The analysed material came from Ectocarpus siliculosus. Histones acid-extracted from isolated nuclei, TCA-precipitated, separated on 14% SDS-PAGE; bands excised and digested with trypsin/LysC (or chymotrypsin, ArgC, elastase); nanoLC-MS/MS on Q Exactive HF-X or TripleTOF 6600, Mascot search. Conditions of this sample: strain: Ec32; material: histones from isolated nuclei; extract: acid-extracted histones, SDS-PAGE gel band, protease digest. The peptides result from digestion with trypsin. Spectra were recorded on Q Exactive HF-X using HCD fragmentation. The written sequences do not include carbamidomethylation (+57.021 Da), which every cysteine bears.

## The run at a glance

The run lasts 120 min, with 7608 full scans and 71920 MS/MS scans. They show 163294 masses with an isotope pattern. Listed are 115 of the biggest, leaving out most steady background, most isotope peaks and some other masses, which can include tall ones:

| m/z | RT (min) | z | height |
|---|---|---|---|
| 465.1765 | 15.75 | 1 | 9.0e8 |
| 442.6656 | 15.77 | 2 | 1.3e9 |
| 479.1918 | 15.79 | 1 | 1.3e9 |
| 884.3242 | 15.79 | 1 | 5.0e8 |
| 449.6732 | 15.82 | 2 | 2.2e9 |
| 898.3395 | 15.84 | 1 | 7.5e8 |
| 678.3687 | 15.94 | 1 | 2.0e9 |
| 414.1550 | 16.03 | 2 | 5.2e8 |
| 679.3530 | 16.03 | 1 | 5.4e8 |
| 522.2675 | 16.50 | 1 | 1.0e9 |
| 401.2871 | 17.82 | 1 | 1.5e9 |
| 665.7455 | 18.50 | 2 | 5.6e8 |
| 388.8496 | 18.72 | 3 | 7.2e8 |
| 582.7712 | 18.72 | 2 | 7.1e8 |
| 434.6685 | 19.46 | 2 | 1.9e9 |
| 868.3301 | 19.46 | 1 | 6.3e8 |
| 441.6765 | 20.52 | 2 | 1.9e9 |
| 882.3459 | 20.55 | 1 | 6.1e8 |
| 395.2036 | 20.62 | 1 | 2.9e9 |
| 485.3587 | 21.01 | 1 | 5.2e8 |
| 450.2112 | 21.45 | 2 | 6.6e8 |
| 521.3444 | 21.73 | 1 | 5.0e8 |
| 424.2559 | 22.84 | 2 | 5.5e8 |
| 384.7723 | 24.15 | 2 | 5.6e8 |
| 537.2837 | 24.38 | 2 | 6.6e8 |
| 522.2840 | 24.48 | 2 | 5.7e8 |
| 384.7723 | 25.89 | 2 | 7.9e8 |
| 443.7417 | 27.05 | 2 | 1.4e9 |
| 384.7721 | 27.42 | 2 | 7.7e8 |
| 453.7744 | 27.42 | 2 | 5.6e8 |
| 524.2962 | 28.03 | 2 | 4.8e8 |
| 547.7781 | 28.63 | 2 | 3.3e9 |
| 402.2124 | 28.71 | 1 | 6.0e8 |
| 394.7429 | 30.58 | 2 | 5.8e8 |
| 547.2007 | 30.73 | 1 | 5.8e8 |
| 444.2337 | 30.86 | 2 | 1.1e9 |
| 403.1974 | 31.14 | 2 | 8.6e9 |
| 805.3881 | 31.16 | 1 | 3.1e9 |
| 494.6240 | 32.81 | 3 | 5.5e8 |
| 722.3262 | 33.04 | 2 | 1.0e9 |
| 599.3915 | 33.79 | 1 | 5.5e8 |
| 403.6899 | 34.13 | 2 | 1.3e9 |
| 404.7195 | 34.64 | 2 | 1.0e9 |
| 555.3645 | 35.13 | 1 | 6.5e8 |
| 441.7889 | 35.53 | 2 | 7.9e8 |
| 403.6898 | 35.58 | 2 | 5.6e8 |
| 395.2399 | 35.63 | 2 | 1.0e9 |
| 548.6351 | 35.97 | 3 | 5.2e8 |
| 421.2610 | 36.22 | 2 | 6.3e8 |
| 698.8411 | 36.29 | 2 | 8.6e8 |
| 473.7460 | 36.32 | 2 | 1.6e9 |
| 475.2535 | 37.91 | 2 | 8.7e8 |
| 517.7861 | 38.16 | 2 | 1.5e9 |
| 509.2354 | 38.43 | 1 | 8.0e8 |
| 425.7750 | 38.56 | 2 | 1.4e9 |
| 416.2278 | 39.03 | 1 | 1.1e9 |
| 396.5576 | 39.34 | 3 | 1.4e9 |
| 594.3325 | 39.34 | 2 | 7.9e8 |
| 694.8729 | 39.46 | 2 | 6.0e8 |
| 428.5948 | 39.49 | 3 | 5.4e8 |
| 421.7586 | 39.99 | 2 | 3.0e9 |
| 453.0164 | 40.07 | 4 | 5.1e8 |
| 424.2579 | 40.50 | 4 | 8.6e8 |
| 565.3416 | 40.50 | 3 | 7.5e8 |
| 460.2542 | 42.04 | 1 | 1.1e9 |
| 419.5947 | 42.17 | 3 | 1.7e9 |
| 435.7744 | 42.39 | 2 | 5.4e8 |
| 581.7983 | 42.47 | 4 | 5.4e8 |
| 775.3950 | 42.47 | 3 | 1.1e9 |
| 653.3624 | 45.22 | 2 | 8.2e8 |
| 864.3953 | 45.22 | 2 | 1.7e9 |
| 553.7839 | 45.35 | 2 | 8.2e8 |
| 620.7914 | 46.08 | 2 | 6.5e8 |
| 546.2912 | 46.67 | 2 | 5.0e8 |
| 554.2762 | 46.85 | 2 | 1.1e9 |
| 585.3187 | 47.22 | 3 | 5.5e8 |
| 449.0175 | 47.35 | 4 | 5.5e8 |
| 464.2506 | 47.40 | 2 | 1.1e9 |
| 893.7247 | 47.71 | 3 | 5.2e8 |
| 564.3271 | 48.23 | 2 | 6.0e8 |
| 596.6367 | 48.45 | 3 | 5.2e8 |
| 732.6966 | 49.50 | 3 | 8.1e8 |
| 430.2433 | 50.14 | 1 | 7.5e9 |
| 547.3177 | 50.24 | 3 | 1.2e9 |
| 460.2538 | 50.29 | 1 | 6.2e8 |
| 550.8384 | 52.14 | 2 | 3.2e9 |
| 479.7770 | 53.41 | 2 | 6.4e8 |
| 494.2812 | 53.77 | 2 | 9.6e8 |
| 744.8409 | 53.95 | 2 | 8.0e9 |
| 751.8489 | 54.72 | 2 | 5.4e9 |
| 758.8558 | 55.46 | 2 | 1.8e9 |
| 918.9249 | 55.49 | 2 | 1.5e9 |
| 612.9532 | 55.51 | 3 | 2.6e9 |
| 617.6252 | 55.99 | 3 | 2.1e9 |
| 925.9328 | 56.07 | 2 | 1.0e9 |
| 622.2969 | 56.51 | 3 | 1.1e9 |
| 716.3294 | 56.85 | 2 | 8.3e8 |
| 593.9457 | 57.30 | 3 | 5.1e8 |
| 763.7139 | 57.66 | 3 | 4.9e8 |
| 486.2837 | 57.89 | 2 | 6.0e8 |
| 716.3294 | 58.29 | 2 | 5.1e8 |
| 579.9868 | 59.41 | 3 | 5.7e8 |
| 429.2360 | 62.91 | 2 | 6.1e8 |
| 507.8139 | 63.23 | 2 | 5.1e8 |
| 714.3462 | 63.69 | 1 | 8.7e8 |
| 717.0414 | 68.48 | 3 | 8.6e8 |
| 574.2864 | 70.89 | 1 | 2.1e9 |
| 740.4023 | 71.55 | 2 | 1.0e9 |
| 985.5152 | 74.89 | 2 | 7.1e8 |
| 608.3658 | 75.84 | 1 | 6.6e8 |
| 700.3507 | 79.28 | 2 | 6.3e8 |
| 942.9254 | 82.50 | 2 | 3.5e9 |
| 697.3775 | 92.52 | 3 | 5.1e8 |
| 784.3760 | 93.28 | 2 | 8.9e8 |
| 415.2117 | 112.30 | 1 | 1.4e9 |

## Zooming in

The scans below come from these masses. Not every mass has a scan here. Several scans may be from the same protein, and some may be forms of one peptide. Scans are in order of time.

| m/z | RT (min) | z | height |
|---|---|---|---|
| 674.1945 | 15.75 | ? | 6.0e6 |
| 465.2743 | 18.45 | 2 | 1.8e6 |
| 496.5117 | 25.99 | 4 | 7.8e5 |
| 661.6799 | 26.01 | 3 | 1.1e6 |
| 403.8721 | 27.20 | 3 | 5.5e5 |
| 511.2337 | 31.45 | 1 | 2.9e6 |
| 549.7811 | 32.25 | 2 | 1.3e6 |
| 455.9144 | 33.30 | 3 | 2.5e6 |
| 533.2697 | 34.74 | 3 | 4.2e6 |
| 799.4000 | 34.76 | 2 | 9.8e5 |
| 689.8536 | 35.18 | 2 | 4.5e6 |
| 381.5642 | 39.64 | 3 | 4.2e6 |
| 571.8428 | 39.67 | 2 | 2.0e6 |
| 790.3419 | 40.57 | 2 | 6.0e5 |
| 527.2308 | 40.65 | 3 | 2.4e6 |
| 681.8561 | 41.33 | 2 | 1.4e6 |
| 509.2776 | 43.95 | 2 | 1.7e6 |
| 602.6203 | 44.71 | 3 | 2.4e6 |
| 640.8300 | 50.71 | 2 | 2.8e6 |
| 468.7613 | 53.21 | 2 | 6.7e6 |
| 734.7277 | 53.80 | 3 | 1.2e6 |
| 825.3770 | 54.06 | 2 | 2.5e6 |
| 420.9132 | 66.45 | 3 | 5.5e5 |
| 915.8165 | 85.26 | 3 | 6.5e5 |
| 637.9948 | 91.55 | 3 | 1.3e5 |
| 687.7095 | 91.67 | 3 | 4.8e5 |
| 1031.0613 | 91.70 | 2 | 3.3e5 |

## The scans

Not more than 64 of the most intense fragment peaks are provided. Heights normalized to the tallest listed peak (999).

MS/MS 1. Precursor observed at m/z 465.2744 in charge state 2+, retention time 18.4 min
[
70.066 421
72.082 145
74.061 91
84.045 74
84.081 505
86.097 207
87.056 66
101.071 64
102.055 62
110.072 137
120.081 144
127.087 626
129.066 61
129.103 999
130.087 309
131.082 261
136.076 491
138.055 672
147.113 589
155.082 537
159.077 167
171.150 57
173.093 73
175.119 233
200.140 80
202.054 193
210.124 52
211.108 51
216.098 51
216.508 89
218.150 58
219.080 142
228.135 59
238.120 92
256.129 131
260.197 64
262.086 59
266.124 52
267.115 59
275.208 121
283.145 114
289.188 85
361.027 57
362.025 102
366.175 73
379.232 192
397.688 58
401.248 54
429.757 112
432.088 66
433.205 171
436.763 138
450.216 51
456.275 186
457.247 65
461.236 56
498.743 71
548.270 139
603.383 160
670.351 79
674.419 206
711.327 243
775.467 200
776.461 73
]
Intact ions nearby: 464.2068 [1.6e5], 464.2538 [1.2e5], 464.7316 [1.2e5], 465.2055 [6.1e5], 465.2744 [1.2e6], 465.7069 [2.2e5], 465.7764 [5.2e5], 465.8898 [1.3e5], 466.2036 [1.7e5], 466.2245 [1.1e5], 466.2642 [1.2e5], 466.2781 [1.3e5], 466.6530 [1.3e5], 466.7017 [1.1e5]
Peptide: GPTATNIKK, probability 0.99
What each peak is: imm P = 70.07, imm T = 74.06, imm K-NH3 = 84.08, imm L/I = 86.10, imm N = 87.06, a2 = 127.09, y1-H2O = 129.10, y1-NH3 = 130.09, y1 = 147.11, b2 = 155.08, a3 = 228.14, b3-H2O = 238.12, b3 = 256.13, y2 = 275.21, y7-H2O²⁺ = 379.23, y8²⁺ = 436.76, y5 = 603.38, y6 = 674.42, y7 = 775.47

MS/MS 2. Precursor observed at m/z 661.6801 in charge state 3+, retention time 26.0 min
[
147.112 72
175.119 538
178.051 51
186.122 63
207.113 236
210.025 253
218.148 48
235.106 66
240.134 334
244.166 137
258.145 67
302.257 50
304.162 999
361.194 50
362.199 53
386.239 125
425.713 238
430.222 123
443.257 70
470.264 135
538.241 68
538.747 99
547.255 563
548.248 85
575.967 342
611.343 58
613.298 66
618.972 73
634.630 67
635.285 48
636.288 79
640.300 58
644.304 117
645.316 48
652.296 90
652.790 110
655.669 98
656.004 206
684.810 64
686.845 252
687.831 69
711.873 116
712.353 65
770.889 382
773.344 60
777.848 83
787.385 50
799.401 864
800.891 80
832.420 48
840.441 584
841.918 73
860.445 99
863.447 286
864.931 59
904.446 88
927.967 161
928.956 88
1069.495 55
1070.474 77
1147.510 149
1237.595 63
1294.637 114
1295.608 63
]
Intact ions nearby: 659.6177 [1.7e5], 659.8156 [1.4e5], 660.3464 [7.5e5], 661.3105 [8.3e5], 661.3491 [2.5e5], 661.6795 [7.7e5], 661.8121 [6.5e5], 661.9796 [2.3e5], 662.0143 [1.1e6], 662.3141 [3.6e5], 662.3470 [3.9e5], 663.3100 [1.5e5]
Peptide: KEKGPAPSLSEAGGRVDER, probability 0.90
What each peak is: y1 = 175.12, int KG = 186.12, b2-H2O = 240.13, b2 = 258.15, y2 = 304.16, b3 = 386.24, y8²⁺ = 430.22, b4 = 443.26, y17³⁺ = 575.97, precursor-H2O³⁺ = 655.67, precursor-NH3³⁺ = 656.00, y13²⁺ = 686.85, y15²⁺ = 770.89, y16²⁺ = 799.40, b17²⁺ = 840.44, y17²⁺ = 863.45, y18²⁺ = 927.97

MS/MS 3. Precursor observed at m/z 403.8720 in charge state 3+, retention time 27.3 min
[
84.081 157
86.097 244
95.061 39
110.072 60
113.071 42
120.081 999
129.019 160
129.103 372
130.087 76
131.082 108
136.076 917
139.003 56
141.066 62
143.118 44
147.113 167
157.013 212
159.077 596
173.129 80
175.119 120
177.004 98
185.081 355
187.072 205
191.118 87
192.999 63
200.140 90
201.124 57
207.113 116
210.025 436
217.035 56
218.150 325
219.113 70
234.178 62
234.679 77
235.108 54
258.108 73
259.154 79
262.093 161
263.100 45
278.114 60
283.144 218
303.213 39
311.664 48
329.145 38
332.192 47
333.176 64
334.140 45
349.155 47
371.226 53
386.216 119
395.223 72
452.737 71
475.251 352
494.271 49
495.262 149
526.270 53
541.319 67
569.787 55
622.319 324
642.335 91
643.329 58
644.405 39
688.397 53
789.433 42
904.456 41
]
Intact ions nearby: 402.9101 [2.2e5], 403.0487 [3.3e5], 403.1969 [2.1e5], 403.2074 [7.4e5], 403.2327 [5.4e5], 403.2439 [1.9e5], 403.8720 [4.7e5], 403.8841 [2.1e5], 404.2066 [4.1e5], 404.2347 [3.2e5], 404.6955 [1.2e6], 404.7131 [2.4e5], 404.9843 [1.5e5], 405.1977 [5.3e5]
Peptide: ASFDTFTHRK, probability 0.99
What each peak is: imm K-NH3 = 84.08, imm H = 110.07, imm F = 120.08, y1-H2O = 129.10, y1-NH3 = 130.09, a2 = 131.08, b2-H2O = 141.07, y1 = 147.11, b2 = 159.08, y2 = 303.21, y6-H2O²⁺ = 386.22, y6²⁺ = 395.22, y7²⁺ = 452.74, y8²⁺ = 526.27, y4 = 541.32, y9²⁺ = 569.79, y5 = 688.40, y6 = 789.43, y7 = 904.46

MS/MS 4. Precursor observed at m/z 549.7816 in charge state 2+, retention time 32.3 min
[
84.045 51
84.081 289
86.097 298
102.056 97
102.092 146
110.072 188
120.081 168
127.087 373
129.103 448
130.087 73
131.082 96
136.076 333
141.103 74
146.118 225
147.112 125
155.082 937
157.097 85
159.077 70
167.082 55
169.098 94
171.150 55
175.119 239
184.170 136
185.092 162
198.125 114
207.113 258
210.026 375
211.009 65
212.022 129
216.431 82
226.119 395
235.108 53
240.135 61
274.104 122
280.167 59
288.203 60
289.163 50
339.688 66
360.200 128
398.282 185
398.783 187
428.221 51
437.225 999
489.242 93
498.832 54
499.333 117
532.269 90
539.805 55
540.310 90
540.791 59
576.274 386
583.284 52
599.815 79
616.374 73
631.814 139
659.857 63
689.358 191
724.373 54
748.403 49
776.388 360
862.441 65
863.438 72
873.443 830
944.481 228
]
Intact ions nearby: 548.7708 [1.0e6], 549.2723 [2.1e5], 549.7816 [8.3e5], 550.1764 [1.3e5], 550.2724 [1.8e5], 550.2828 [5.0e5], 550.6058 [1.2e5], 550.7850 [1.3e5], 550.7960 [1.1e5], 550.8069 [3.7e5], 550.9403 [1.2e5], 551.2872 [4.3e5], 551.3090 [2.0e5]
Peptide: GPAPSLSEAGGR, probability 0.99
What each peak is: imm E-H2O = 84.05, imm L/I = 86.10, imm E = 102.06, a2 = 127.09, int PA-CO = 141.10, b2 = 155.08, int PS-CO = 157.10, int PS-H2O = 167.08, int PA = 169.10, y1 = 175.12, int PS = 185.09, a3 = 198.13, b3 = 226.12, y3 = 289.16, y4 = 360.20, y9-H2O²⁺ = 428.22, y9²⁺ = 437.23, y5 = 489.24, y6 = 576.27, y7 = 689.36, y8 = 776.39, y9 = 873.44, y10 = 944.48

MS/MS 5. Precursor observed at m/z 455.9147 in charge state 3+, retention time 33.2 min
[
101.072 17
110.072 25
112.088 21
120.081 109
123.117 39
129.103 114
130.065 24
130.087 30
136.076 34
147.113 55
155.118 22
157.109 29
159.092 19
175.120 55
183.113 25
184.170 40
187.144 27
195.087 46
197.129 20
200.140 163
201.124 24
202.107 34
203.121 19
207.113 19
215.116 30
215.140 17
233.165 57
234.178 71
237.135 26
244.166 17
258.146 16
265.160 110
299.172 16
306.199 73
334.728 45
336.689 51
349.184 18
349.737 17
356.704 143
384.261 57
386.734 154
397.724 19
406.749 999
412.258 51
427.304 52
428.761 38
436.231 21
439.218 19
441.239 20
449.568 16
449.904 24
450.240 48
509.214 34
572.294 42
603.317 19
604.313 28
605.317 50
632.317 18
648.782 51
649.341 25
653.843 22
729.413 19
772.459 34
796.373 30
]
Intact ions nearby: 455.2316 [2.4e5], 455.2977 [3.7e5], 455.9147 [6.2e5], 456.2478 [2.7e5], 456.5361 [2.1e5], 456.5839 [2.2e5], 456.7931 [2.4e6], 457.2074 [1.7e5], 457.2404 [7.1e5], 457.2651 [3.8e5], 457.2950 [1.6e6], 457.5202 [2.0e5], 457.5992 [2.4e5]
Peptide: RPWTPRPGGWR, probability 0.90
What each peak is: imm R-NH3 = 112.09, y1-H2O = 157.11, imm W = 159.09, y1 = 175.12, b2-NH3 = 237.14, b6²⁺ = 397.72, precursor-H2O³⁺ = 449.90, precursor-NH3³⁺ = 450.24, y5 = 572.29, y10²⁺ = 605.32

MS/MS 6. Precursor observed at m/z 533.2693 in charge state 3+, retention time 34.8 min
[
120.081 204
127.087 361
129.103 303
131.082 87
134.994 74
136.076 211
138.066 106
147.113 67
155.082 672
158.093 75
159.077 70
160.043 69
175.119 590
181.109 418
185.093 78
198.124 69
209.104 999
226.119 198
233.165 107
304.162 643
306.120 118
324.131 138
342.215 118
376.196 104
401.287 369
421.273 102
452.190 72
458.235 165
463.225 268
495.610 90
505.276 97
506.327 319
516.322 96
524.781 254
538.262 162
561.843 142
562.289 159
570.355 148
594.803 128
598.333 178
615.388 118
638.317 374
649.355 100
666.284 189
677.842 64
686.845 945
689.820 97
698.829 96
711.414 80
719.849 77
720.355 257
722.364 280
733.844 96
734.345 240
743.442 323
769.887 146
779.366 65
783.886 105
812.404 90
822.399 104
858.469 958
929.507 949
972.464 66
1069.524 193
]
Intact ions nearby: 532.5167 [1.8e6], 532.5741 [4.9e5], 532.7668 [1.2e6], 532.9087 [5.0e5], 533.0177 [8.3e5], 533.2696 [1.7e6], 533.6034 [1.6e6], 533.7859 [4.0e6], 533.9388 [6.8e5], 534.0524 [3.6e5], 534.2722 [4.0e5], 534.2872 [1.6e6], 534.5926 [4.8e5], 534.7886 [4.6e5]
Compared with scan 2, this peptide measures about 385.23 Da lighter. Recurring here: scan 2's y1, y2 and y13²⁺.
Peptide: GPAPSLSEAGGRVDER, probability 0.90
What each peak is: a2 = 127.09, b2 = 155.08, y1-NH3 = 158.09, y1 = 175.12, a3 = 198.12, b3 = 226.12, y2 = 304.16, y13³⁺ = 458.24, b6-H2O = 505.28, y10²⁺ = 538.26, y11²⁺ = 594.80, y12²⁺ = 638.32, y13-H2O²⁺ = 677.84, y13²⁺ = 686.85, y14²⁺ = 722.36
Probably co-isolated: HADQVDLLR [z=2] - b2 = 209.10, b3 = 324.13, y3 = 401.29, b4 = 452.19, y5 = 615.39, b6 = 666.28, y6 = 743.44, b7 = 779.37, y7 = 858.47, y8 = 929.51

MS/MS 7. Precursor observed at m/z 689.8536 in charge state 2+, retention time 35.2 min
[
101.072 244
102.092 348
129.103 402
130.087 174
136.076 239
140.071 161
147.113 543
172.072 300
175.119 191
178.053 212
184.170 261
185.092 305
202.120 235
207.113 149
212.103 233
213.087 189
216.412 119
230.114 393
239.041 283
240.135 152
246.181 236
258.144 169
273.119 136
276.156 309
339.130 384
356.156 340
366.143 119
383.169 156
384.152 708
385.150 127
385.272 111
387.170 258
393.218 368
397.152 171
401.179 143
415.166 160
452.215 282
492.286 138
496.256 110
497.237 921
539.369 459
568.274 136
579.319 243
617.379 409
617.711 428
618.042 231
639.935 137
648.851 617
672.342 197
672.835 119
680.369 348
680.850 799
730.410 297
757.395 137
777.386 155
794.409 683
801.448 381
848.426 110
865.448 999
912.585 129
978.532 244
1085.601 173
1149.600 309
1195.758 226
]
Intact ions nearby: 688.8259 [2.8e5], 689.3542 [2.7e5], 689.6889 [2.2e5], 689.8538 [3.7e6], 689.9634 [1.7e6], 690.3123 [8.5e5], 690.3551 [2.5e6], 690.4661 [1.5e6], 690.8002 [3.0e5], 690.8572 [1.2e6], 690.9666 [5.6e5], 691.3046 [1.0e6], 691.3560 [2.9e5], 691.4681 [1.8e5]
Peptide: QTGNLANTSVM(+15.99)VK, probability 0.99
What each peak is: a1 = 101.07, y1-H2O = 129.10, y1-NH3 = 130.09, y1 = 147.11, int GN = 172.07, a2 = 202.12, b2-H2O = 212.10, b2-NH3 = 213.09, b2 = 230.11, y2 = 246.18, int TGN = 273.12, b4-H2O = 383.17, b4-NH3 = 384.15, y3 = 393.22, b4 = 401.18, y4 = 492.29, b5-H2O = 496.26, b5-NH3 = 497.24, b6-NH3 = 568.27, y5 = 579.32, y6 = 680.37, precursor-H2O²⁺ = 680.85, y7-CH4SO = 730.41, y7-NH3 = 777.39, y7 = 794.41, y8-CH4SO = 801.45, y8-NH3 = 848.43, y8 = 865.45, y9 = 978.53, y11-CH4SO = 1085.60, y11 = 1149.60

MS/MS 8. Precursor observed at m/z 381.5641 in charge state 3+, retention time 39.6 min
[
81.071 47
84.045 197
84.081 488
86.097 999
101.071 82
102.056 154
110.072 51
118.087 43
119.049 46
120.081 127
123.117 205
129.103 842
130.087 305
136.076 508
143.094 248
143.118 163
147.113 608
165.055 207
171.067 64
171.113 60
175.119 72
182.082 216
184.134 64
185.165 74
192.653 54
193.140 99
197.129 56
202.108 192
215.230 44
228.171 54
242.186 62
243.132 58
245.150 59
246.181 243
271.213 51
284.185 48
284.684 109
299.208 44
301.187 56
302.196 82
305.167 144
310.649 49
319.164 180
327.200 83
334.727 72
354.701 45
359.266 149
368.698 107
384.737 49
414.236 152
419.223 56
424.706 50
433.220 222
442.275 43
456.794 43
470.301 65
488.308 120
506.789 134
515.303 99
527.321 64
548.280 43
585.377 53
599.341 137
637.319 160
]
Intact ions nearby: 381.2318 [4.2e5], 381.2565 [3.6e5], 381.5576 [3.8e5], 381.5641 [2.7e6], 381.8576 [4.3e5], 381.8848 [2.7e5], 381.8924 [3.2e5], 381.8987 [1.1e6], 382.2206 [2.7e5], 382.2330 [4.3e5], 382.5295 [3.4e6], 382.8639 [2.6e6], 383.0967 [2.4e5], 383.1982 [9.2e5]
Peptide: IKGLDQELVK, probability 0.99
What each peak is: imm E-H2O = 84.05, imm K-NH3 = 84.08, imm L/I = 86.10, imm Q = 101.07, imm E = 102.06, y1-H2O = 129.10, y1-NH3 = 130.09, y1 = 147.11, y2-H2O = 228.17, b2 = 242.19, y2 = 246.18, a3 = 271.21, b3 = 299.21, y3 = 359.27, int KGLD = 414.24, y4-H2O = 470.30, y4 = 488.31, y9-NH3²⁺ = 506.79, y9²⁺ = 515.30, b5 = 527.32, y5-NH3 = 599.34

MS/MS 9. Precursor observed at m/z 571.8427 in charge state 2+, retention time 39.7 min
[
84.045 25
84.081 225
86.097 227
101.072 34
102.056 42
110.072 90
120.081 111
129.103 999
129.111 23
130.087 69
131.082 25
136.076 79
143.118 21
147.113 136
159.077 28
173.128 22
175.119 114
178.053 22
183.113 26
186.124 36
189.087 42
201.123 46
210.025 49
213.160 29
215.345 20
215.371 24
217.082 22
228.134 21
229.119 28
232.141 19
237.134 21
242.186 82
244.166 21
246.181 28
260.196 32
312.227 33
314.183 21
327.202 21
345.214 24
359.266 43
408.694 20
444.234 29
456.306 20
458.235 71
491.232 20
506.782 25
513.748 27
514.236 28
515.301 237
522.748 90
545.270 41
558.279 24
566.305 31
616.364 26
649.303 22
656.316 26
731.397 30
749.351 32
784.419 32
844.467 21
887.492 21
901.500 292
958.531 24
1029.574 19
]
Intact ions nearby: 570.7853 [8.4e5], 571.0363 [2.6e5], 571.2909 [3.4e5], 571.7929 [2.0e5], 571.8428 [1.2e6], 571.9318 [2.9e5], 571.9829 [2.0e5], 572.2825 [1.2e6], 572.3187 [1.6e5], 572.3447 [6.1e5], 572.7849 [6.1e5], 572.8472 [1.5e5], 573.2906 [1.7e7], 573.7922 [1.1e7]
Same neutral mass as scan 8, in a different charge state and at about the same time. Shared peaks include that scan's b2, y1, y2, y3 and y9²⁺.
Peptide: IKGLDQELVK, probability 0.99
What each peak is: imm E-H2O = 84.05, imm K-NH3 = 84.08, imm L/I = 86.10, imm Q = 101.07, imm E = 102.06, y1-H2O = 129.10, y1-NH3 = 130.09, y1 = 147.11, b2 = 242.19, y2 = 246.18, y3 = 359.27, y9-NH3²⁺ = 506.78, y9²⁺ = 515.30, y5 = 616.36, y6 = 731.40, b7 = 784.42, y7 = 844.47, y8 = 901.50

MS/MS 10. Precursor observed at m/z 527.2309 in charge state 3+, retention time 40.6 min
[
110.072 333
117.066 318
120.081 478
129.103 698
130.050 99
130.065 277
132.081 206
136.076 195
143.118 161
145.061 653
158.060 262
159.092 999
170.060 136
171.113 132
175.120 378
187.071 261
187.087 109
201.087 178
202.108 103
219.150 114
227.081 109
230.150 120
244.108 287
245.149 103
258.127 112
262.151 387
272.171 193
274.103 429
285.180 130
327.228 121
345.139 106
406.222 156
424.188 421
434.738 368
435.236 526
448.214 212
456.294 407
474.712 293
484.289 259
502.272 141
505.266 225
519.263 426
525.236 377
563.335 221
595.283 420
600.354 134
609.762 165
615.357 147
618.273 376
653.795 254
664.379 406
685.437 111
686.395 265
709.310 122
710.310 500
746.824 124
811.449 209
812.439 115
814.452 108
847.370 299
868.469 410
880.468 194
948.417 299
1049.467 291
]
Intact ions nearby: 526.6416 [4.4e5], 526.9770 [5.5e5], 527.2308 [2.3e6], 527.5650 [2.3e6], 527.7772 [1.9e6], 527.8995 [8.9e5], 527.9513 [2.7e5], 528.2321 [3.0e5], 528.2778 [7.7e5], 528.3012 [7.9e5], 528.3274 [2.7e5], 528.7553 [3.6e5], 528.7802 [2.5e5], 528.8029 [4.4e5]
Peptide: SGEAWTTHDFGESR, probability 0.99
What each peak is: imm H = 110.07, a2 = 117.07, imm F = 120.08, b2 = 145.06, imm W = 159.09, y1 = 175.12, int GE = 187.07, int EA = 201.09, y2 = 262.15, b3 = 274.10, b4 = 345.14, y7²⁺ = 424.19, y4 = 448.21, y8²⁺ = 474.71, y9²⁺ = 525.24, y5 = 595.28, y10-NH3²⁺ = 609.76, y10²⁺ = 618.27, y11²⁺ = 653.80, y12-H2O²⁺ = 709.31, y6 = 710.31, y13²⁺ = 746.82, y7 = 847.37, y8 = 948.42, y9 = 1049.47
Probably co-isolated: WGFTKYPR [z=2] - b2 = 244.11, y2 = 272.17, y3 = 435.24, y5 = 664.38, y6 = 811.45, y7 = 868.47

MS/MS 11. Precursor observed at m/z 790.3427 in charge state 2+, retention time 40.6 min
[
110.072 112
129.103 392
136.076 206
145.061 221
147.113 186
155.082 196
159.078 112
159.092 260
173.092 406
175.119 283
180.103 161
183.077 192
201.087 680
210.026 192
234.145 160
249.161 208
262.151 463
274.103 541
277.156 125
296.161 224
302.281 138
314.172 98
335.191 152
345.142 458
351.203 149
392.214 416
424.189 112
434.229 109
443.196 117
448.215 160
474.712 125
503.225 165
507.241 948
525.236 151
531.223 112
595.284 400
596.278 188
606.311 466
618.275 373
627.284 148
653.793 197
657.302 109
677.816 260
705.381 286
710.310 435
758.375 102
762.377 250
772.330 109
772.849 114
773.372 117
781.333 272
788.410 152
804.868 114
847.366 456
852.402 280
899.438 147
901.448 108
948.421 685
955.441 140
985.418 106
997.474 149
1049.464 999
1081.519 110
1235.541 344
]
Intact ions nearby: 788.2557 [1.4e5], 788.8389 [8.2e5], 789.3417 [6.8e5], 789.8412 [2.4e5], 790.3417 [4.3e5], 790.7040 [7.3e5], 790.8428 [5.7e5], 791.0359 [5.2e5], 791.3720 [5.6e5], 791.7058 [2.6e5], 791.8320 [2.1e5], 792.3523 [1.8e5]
The same neutral mass as scan 10, at another charge and at about the same time. The peaks in common include scan 10's y7, y7²⁺, y8, y8²⁺, y9, y9²⁺, y10²⁺ and y11²⁺.
Peptide: SGEAWTTHDFGESR, probability 0.99
What each peak is: imm H = 110.07, b2 = 145.06, imm W = 159.09, int EA-CO = 173.09, y1 = 175.12, int EA-H2O = 183.08, int EA = 201.09, y2 = 262.15, b3 = 274.10, b4 = 345.14, y7²⁺ = 424.19, y4 = 448.22, y8²⁺ = 474.71, a5 = 503.23, y9²⁺ = 525.24, b5 = 531.22, y5 = 595.28, y10²⁺ = 618.28, y11²⁺ = 653.79, y6 = 710.31, precursor-H2O²⁺ = 781.33, y7 = 847.37, y8 = 948.42, y9 = 1049.46, y10 = 1235.54

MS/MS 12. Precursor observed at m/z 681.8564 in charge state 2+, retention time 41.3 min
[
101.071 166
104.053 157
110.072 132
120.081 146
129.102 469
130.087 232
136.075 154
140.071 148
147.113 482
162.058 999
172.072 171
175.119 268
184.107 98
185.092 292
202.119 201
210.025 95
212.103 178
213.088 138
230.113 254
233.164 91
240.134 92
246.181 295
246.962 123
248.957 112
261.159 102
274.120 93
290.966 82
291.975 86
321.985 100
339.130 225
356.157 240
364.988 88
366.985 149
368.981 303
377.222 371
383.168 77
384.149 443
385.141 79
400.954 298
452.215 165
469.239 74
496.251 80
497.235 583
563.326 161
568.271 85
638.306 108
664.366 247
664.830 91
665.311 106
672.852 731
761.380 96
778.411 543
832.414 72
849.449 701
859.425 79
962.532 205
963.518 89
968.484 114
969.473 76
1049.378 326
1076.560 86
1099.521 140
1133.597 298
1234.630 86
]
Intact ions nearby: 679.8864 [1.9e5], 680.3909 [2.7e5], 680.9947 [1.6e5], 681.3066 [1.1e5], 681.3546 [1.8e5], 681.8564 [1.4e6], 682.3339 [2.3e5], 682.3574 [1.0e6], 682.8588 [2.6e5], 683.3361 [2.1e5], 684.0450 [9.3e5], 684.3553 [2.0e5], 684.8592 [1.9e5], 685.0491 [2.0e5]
Relative to scan 7, the neutral mass is about 15.99 Da lighter. The peaks in common include that scan's b2, y1 and y2. Moved by the same mass: scan 7's y3 to 377.22, y5 to 563.33, y6 to 664.37, y7 to 778.41, y8 to 849.45.
Peptide: QTGNLANTSVMVK, probability 0.99
What each peak is: a1 = 101.07, imm M = 104.05, y1-H2O = 129.10, y1-NH3 = 130.09, y1 = 147.11, int GN = 172.07, a2 = 202.12, b2-H2O = 212.10, b2-NH3 = 213.09, b2 = 230.11, y2 = 246.18, y3 = 377.22, b4-H2O = 383.17, b4-NH3 = 384.15, b5-H2O = 496.25, b5-NH3 = 497.24, y5 = 563.33, b6-NH3 = 568.27, y6 = 664.37, precursor-H2O²⁺ = 672.85, y7-NH3 = 761.38, y7 = 778.41, y8-NH3 = 832.41, y8 = 849.45, y9 = 962.53, b10-H2O = 968.48, b10-NH3 = 969.47, b11-H2O = 1099.52, y11 = 1133.60, y12 = 1234.63

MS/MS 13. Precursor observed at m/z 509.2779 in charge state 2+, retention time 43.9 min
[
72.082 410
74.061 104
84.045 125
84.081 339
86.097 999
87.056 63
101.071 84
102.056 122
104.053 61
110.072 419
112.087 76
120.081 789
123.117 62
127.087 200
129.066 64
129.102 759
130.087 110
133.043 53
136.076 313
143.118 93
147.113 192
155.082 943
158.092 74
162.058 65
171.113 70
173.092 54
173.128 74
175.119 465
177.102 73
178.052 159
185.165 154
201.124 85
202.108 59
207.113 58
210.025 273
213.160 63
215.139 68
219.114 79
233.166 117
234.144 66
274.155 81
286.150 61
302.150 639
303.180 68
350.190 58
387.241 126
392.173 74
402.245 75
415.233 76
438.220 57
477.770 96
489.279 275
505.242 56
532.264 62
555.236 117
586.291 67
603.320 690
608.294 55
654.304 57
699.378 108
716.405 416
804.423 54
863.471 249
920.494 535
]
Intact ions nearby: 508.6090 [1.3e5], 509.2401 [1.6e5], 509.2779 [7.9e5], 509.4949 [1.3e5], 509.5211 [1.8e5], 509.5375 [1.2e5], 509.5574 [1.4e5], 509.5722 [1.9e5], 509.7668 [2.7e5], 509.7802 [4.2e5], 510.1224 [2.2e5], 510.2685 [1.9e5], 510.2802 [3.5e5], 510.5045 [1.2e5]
Peptide: PGFLNSVQR, probability 0.99
What each peak is: imm V = 72.08, imm Q-NH3 = 84.05, imm L/I = 86.10, imm N = 87.06, imm Q = 101.07, imm R-NH3 = 112.09, imm F = 120.08, a2 = 127.09, b2 = 155.08, y1-NH3 = 158.09, y1 = 175.12, a3 = 274.16, y2-NH3 = 286.15, b3 = 302.15, y2 = 303.18, y6-NH3²⁺ = 350.19, a4 = 387.24, y3 = 402.25, b4 = 415.23, y4 = 489.28, y5-NH3 = 586.29, y5 = 603.32, y6-NH3 = 699.38, y6 = 716.41, y7 = 863.47, y8 = 920.49

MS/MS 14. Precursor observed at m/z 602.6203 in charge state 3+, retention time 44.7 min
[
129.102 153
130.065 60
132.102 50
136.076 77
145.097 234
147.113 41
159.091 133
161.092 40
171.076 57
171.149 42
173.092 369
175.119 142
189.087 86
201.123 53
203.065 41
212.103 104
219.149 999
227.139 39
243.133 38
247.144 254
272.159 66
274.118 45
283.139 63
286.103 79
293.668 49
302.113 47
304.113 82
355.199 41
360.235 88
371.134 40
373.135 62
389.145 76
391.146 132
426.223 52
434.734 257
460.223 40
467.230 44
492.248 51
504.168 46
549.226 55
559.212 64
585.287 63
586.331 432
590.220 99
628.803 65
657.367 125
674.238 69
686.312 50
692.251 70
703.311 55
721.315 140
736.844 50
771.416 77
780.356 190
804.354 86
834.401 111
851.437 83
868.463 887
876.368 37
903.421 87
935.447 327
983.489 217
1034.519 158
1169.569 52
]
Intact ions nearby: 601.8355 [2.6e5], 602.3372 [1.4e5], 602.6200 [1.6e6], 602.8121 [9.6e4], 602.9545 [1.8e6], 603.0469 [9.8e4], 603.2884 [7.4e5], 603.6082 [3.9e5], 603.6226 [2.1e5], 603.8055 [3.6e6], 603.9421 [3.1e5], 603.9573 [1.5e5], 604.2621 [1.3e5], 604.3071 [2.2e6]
Peptide: FVSTDSWDPNAPEGKR, probability 0.99
What each peak is: imm W = 159.09, int ST-CO = 161.09, int ST-H2O = 171.08, y1 = 175.12, int ST = 189.09, int DS = 203.07, int PN = 212.10, a2 = 219.15, b2 = 247.14, int SW = 274.12, int PNA = 283.14, int STD-H2O = 286.10, y5²⁺ = 293.67, int WD = 302.11, int STD = 304.11, y3 = 360.24, int DSW-H2O = 371.13, int DSW = 389.15, int STDS = 391.15, y8-NH3²⁺ = 426.22, y8²⁺ = 434.73, y9²⁺ = 492.25, int DSWD = 504.17, y10²⁺ = 585.29, y5 = 586.33, y11²⁺ = 628.80, y6 = 657.37, y12²⁺ = 686.31, y13²⁺ = 736.84, y7 = 771.42, y14²⁺ = 780.36, y8-NH3 = 851.44, y8 = 868.46, precursor²⁺ = 903.42, y9 = 983.49, y10 = 1169.57

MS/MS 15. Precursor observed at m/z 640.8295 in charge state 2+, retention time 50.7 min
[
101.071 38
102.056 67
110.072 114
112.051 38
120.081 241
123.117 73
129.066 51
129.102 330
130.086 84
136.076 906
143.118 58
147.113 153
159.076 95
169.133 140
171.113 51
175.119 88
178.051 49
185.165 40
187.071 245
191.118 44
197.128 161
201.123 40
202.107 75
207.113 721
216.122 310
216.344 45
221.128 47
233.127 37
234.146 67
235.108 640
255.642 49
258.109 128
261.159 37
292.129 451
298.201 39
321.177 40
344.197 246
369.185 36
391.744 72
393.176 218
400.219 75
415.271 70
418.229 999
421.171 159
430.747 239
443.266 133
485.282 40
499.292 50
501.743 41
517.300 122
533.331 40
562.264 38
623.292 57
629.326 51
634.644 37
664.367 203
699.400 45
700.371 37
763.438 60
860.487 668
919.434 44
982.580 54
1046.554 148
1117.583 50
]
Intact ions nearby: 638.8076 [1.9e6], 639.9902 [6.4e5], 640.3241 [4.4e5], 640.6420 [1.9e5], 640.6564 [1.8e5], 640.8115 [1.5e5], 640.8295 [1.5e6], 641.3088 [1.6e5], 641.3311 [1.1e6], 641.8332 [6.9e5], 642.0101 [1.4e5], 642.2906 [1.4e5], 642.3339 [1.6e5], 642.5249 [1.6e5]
Peptide: YAGEPVFVPSSK, probability 0.99
What each peak is: int AG-CO = 101.07, imm E = 102.06, imm F = 120.08, int AG = 129.07, y1-H2O = 129.10, y1-NH3 = 130.09, imm Y = 136.08, y1 = 147.11, int GE-CO = 159.08, int PV-CO = 169.13, int GE = 187.07, int PV = 197.13, a2 = 207.11, y2 = 234.15, b2 = 235.11, int AGE = 258.11, b3 = 292.13, y3 = 321.18, int PVF = 344.20, a4 = 393.18, y4-H2O = 400.22, y4 = 418.23, b4 = 421.17, y8²⁺ = 430.75, int PVFV = 443.27, y5-H2O = 499.29, y5 = 517.30, y6 = 664.37, y7 = 763.44, y8 = 860.49, y10 = 1046.55, y11 = 1117.58

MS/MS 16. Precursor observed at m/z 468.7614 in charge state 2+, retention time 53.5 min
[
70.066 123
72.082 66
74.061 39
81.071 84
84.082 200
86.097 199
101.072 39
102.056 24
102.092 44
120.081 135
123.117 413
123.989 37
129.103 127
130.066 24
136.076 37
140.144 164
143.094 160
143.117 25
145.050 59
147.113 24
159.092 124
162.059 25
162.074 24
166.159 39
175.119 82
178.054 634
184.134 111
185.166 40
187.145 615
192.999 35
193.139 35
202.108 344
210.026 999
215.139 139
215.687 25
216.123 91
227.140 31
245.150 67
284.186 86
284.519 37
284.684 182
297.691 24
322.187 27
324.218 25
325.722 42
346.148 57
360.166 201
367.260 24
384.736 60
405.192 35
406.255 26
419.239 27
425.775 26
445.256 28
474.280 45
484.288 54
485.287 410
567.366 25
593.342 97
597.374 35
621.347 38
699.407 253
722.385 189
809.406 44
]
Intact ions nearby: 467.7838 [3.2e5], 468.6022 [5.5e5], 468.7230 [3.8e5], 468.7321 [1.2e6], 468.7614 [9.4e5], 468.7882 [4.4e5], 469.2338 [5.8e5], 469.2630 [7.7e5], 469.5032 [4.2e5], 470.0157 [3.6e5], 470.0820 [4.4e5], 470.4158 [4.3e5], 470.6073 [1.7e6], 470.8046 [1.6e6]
Peptide: TLEGTLFR, probability 0.98
What each peak is: a1 = 74.06, imm L/I = 86.10, imm E = 102.06, imm F = 120.08, y1 = 175.12, a2 = 187.15, b2 = 215.14, y2 = 322.19, y5 = 593.34, y6 = 722.39

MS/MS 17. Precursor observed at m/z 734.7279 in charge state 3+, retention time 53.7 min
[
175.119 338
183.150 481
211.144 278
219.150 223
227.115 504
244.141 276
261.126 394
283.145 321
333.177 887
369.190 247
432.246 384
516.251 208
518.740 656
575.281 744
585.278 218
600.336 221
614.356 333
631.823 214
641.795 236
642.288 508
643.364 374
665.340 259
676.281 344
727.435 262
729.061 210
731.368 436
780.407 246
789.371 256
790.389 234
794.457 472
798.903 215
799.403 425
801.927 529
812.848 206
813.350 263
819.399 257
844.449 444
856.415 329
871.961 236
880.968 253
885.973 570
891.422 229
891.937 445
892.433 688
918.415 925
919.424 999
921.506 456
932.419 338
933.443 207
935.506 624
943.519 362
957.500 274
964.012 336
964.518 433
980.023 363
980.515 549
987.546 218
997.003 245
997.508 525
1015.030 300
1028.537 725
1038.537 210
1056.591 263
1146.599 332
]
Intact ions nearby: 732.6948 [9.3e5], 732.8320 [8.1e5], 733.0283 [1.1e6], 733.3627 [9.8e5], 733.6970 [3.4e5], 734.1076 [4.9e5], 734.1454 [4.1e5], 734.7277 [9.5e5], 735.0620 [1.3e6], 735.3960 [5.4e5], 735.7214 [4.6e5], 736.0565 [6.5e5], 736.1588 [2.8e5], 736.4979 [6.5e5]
Peptide: SRPTPLAAYVFERNPAVGEK, probability 0.99
What each peak is: b2-NH3 = 227.12, b2 = 244.14, y3 = 333.18, y4 = 432.25, y6 = 600.34, precursor-NH3³⁺ = 729.06, y13-H2O²⁺ = 731.37, b8 = 794.46, b14²⁺ = 801.93, y16-H2O²⁺ = 871.96, y16²⁺ = 880.97, b16²⁺ = 885.97, b17²⁺ = 935.51, b18²⁺ = 964.01, b18²⁺ M+1 = 964.52, y18²⁺ = 980.02, b19²⁺ = 1028.54, b10 = 1056.59, y10 = 1146.60

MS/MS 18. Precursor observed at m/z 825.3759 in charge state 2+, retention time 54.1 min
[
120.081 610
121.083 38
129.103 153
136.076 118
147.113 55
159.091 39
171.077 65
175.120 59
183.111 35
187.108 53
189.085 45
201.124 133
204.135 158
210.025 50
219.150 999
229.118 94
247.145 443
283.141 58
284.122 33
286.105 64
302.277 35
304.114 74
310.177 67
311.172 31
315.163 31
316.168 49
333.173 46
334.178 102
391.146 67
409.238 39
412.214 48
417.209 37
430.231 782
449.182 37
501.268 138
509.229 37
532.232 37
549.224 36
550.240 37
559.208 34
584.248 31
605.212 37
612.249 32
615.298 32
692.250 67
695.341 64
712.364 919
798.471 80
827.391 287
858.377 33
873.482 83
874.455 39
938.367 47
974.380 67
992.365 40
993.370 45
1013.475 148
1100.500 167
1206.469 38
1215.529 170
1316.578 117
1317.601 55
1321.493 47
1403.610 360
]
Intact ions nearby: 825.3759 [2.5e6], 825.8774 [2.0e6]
Against scan 14, the neutral mass is about 156.10 Da lighter. Shared peaks include that scan's b2. Shifted by that mass: that scan's y3 to 204.14 (y2 here), y5 to 430.23 (y4 here), y6 to 501.27 (y5 here), y8 to 712.36 (y7 here), y9 to 827.39 (y8 here).
Peptide: FVSTDSWDPNAPEGK, probability 0.99
What each peak is: imm F = 120.08, imm F M+1 = 121.08, y1-H2O = 129.10, y1 = 147.11, imm W = 159.09, y2-NH3 = 187.11, y2 = 204.14, a2 = 219.15, b2 = 247.15, int PNA = 283.14, int STD-H2O = 286.11, int STD = 304.11, y3-H2O = 315.16, b3-H2O = 316.17, y3 = 333.17, b3 = 334.18, int STDS = 391.15, b4-H2O = 417.21, y4 = 430.23, y5 = 501.27, y7-NH3 = 695.34, y7 = 712.36, y8 = 827.39, y9 = 1013.48, y10 = 1100.50, y11 = 1215.53, y12 = 1316.58, y13 = 1403.61

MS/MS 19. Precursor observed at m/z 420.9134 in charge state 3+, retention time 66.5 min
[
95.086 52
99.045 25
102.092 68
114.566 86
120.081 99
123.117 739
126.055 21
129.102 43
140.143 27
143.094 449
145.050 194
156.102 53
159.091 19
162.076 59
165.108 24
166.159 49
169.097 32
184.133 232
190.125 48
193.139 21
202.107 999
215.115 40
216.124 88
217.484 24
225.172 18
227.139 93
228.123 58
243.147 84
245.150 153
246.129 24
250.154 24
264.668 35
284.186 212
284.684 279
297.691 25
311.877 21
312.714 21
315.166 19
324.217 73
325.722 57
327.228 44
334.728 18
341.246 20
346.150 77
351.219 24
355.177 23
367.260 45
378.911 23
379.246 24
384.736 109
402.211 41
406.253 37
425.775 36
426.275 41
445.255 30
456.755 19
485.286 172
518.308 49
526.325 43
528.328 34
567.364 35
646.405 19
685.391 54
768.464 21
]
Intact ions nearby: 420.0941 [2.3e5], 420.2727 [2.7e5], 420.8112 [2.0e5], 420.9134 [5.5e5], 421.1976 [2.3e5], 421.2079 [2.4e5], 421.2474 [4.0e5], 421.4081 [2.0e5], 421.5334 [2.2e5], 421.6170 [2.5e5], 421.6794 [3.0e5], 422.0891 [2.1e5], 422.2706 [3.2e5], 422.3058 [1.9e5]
Peptide: FPAWIKPVFR, probability 0.60
What each peak is: imm F = 120.08, imm W = 159.09, y4 = 518.31, y5 = 646.41

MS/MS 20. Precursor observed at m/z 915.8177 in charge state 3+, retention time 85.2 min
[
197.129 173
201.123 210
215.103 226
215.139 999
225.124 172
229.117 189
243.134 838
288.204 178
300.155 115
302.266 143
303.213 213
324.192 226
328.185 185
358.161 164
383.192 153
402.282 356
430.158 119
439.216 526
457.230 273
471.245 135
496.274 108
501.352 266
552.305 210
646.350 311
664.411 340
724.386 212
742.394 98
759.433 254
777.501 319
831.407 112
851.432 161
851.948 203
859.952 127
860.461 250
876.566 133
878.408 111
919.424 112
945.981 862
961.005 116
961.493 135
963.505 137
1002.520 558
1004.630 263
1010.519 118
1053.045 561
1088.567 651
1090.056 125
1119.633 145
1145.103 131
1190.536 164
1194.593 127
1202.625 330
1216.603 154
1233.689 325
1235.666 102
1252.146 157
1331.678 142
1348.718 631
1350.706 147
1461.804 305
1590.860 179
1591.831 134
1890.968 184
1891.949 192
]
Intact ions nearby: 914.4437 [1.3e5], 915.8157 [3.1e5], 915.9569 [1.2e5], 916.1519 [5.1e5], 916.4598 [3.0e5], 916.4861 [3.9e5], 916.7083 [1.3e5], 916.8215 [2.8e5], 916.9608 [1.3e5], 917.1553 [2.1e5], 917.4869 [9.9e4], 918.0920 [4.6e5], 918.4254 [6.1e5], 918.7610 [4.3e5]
Peptide: ELVDLATIGDQEIDNDQVLYVVKR, probability 0.99
What each peak is: int DL-CO = 201.12, int VD = 215.10, a2 = 215.14, b2-H2O = 225.12, int DL = 229.12, b2 = 243.13, int DLA = 300.16, y2 = 303.21, b3-H2O = 324.19, int LVD = 328.19, int EID = 358.16, y3 = 402.28, int GDQE = 430.16, b4-H2O = 439.22, b4 = 457.23, y4 = 501.35, b5-H2O = 552.31, y5 = 664.41, b7-H2O = 724.39, b7 = 742.39, y6 = 777.50, y14-NH3²⁺ = 851.43, y14²⁺ = 859.95, y7 = 876.57, y16²⁺ = 945.98, y17²⁺ = 1002.52, y8 = 1004.63, y18²⁺ = 1053.05, y19²⁺ = 1088.57, y9 = 1119.63, y20²⁺ = 1145.10, y21²⁺ = 1202.63, y10 = 1233.69, y22²⁺ = 1252.15, y11-NH3 = 1331.68, y11 = 1348.72, y12 = 1461.80, y13 = 1590.86, y16 = 1890.97

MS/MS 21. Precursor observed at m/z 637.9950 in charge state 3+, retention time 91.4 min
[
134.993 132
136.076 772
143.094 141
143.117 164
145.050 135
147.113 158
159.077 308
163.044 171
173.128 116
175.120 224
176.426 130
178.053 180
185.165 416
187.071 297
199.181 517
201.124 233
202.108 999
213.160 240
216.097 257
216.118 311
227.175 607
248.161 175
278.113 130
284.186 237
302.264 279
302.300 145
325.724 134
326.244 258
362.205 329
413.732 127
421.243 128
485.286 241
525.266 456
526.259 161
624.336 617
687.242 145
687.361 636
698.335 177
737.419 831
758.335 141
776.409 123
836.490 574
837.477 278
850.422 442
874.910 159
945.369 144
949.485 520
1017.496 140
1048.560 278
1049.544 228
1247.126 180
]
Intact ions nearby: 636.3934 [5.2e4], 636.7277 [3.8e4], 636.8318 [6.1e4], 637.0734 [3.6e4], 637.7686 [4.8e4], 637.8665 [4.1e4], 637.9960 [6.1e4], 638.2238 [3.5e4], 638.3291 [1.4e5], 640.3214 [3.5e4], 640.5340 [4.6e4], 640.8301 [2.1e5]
Peptide: DAQEGEGYLIVLVYNTK, probability 0.99
What each peak is: imm Y = 136.08, y1 = 147.11, a2 = 159.08, b2 = 187.07, y2 = 248.16, int LIV = 326.24, y3 = 362.21, y4 = 525.27, y5 = 624.34, y6 = 737.42, y7 = 836.49

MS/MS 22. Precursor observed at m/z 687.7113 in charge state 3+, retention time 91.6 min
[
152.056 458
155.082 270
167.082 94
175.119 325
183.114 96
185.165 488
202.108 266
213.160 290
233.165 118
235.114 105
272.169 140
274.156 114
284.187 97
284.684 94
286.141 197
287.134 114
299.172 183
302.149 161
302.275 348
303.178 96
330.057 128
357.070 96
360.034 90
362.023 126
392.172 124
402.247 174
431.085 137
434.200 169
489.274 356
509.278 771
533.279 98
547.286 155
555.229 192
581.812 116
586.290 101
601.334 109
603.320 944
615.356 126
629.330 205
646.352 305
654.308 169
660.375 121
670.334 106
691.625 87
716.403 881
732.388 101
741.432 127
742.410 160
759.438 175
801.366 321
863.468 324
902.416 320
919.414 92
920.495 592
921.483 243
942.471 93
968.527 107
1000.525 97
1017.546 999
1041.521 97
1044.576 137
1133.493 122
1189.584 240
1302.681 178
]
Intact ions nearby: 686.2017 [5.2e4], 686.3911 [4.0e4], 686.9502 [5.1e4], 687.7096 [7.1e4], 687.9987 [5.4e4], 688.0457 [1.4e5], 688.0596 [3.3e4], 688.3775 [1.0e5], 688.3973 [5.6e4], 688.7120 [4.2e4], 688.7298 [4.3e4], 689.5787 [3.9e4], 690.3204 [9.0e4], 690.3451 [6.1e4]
Compared with scan 13, this peptide measures about 1043.57 Da heavier. Shared peaks include scan 13's y1, y2, y3, y4, y5, y6, y7 and y8.
Peptide: IVFTNALLGDPGFLNSVQR, probability 0.99
What each peak is: int PG = 155.08, y1 = 175.12, a2 = 185.17, b2 = 213.16, int LGD = 286.14, int TNA = 287.13, int NAL = 299.17, int PGF = 302.15, y2 = 303.18, y3 = 402.25, int FTNA = 434.20, y4 = 489.27, y9²⁺ = 509.28, y5-NH3 = 586.29, y5 = 603.32, b6-NH3 = 629.33, b6 = 646.35, y6 = 716.40, b7-H2O = 741.43, b7-NH3 = 742.41, b7 = 759.44, y7 = 863.47, y8 = 920.50, y9-NH3 = 1000.53, y9 = 1017.55, b10 = 1044.58, y11 = 1189.58, y12 = 1302.68

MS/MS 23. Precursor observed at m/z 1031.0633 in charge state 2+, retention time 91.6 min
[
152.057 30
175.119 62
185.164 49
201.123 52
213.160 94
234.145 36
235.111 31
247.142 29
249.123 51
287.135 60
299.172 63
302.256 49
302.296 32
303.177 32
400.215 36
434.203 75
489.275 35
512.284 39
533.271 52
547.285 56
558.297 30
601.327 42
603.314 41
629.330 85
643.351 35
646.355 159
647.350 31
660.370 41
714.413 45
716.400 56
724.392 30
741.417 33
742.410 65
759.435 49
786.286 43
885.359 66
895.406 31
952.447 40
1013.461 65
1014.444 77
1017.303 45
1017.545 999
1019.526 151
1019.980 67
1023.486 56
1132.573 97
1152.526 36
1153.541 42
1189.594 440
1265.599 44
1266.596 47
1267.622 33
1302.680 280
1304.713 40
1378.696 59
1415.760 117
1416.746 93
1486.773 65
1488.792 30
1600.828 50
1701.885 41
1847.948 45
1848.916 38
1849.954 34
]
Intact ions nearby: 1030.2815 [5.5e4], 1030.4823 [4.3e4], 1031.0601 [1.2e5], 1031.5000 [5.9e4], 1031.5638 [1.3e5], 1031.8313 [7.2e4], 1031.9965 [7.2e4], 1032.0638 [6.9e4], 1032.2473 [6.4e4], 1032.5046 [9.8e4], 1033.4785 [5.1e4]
Same neutral mass as scan 22, at another charge and at about the same time. Recurring here: that scan's y1, y2, y4, y5, y6, y9, y11 and y12.
Peptide: IVFTNALLGDPGFLNSVQR, probability 0.99
What each peak is: y1 = 175.12, a2 = 185.16, b2 = 213.16, int VF = 247.14, int FT = 249.12, int TNA = 287.14, int NAL = 299.17, y2 = 303.18, int TNAL = 400.22, int FTNA = 434.20, y4 = 489.28, b5-NH3 = 558.30, y5 = 603.31, b6-NH3 = 629.33, b6 = 646.36, y6 = 716.40, b7-H2O = 741.42, b7-NH3 = 742.41, b7 = 759.44, y9 = 1017.55, y10 = 1132.57, y11 = 1189.59, y12 = 1302.68, y13 = 1415.76, y15 = 1600.83, y16 = 1701.89

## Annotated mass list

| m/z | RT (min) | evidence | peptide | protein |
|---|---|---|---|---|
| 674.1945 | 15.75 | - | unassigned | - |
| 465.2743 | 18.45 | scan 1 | GPTATNIKK | Charged multivesicular body protein 5 (D8LTZ1) |
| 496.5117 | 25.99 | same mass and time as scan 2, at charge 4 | KEKGPAPSLSEAGGRVDER | Charged multivesicular body protein 5 (D8LTZ1) |
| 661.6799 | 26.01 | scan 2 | KEKGPAPSLSEAGGRVDER | Charged multivesicular body protein 5 (D8LTZ1) |
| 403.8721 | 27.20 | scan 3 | ASFDTFTHRK | Aldehyde dehydrogenase (D7FWM1) |
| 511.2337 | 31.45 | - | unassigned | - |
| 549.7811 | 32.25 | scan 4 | GPAPSLSEAGGR | Charged multivesicular body protein 5 (D8LTZ1) |
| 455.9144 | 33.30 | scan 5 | RPWTPRPGGWR | Carotenoid oxygenase (D8LJ08) |
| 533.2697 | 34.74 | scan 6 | GPAPSLSEAGGRVDER | Charged multivesicular body protein 5 (D8LTZ1) |
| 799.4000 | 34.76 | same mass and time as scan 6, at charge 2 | GPAPSLSEAGGRVDER | Charged multivesicular body protein 5 (D8LTZ1) |
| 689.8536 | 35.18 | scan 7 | QTGNLANTSVM(+15.99)VK | Carotenoid oxygenase (D8LJ08) |
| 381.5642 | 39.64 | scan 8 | IKGLDQELVK | Charged multivesicular body protein 5 (D8LTZ1) |
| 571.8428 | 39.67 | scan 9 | IKGLDQELVK | Charged multivesicular body protein 5 (D8LTZ1) |
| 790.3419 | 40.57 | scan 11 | SGEAWTTHDFGESR | Carotenoid oxygenase (D8LJ08) |
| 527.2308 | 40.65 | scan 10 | SGEAWTTHDFGESR | Carotenoid oxygenase (D8LJ08) |
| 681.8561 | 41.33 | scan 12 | QTGNLANTSVMVK | Carotenoid oxygenase (D8LJ08) |
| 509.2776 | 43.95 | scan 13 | PGFLNSVQR | Carotenoid oxygenase (D8LJ08) |
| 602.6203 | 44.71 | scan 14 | FVSTDSWDPNAPEGKR | Carotenoid oxygenase (D8LJ08) |
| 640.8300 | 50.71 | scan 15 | YAGEPVFVPSSK | Carotenoid oxygenase (D8LJ08) |
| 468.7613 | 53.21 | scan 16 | TLEGTLFR | Carotenoid oxygenase (D8LJ08) |
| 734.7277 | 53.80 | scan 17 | SRPTPLAAYVFERNPAVGEK | Aldehyde dehydrogenase (D7FWM1) |
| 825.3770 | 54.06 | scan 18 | FVSTDSWDPNAPEGK | Carotenoid oxygenase (D8LJ08) |
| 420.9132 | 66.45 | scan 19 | FPAWIKPVFR (uncertain) | Aldehyde dehydrogenase (D7FWM1), if the peptide is right |
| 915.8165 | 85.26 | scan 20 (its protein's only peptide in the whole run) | ELVDLATIGDQEIDNDQVLYVVKR | Ubiquitin-like domain-containing protein (D7G8X9) (rests on one peptide) |
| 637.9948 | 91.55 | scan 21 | DAQEGEGYLIVLVYNTK | Carotenoid oxygenase (D8LJ08) |
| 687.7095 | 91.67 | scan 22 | IVFTNALLGDPGFLNSVQR | Carotenoid oxygenase (D8LJ08) |
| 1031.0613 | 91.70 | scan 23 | IVFTNALLGDPGFLNSVQR | Carotenoid oxygenase (D8LJ08) |

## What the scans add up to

- Scans 1, 2, 4, 6, 8 and 9: 5 peptides of Charged multivesicular body protein 5 (Esi_0090_0068, D8LTZ1). These scans cover residues 83-101, 109-118 and 128-136 of its 360 residues.
- Scans 3 and 17: 2 peptides of Aldehyde dehydrogenase (Esi_0308_0033, D7FWM1). These scans cover residues 441-460 and 501-510 of its 577 residues. Scan 19 may belong here too.
- Scans 5, 7, 10, 11, 12, 13, 14, 15, 16, 18, 21, 22 and 23: 10 peptides of Carotenoid oxygenase (Esi_0023_0168, D8LJ08). These scans cover residues 101-108, 147-162, 168-178, 184-196, 447-465 and 472-514 of its 556 residues.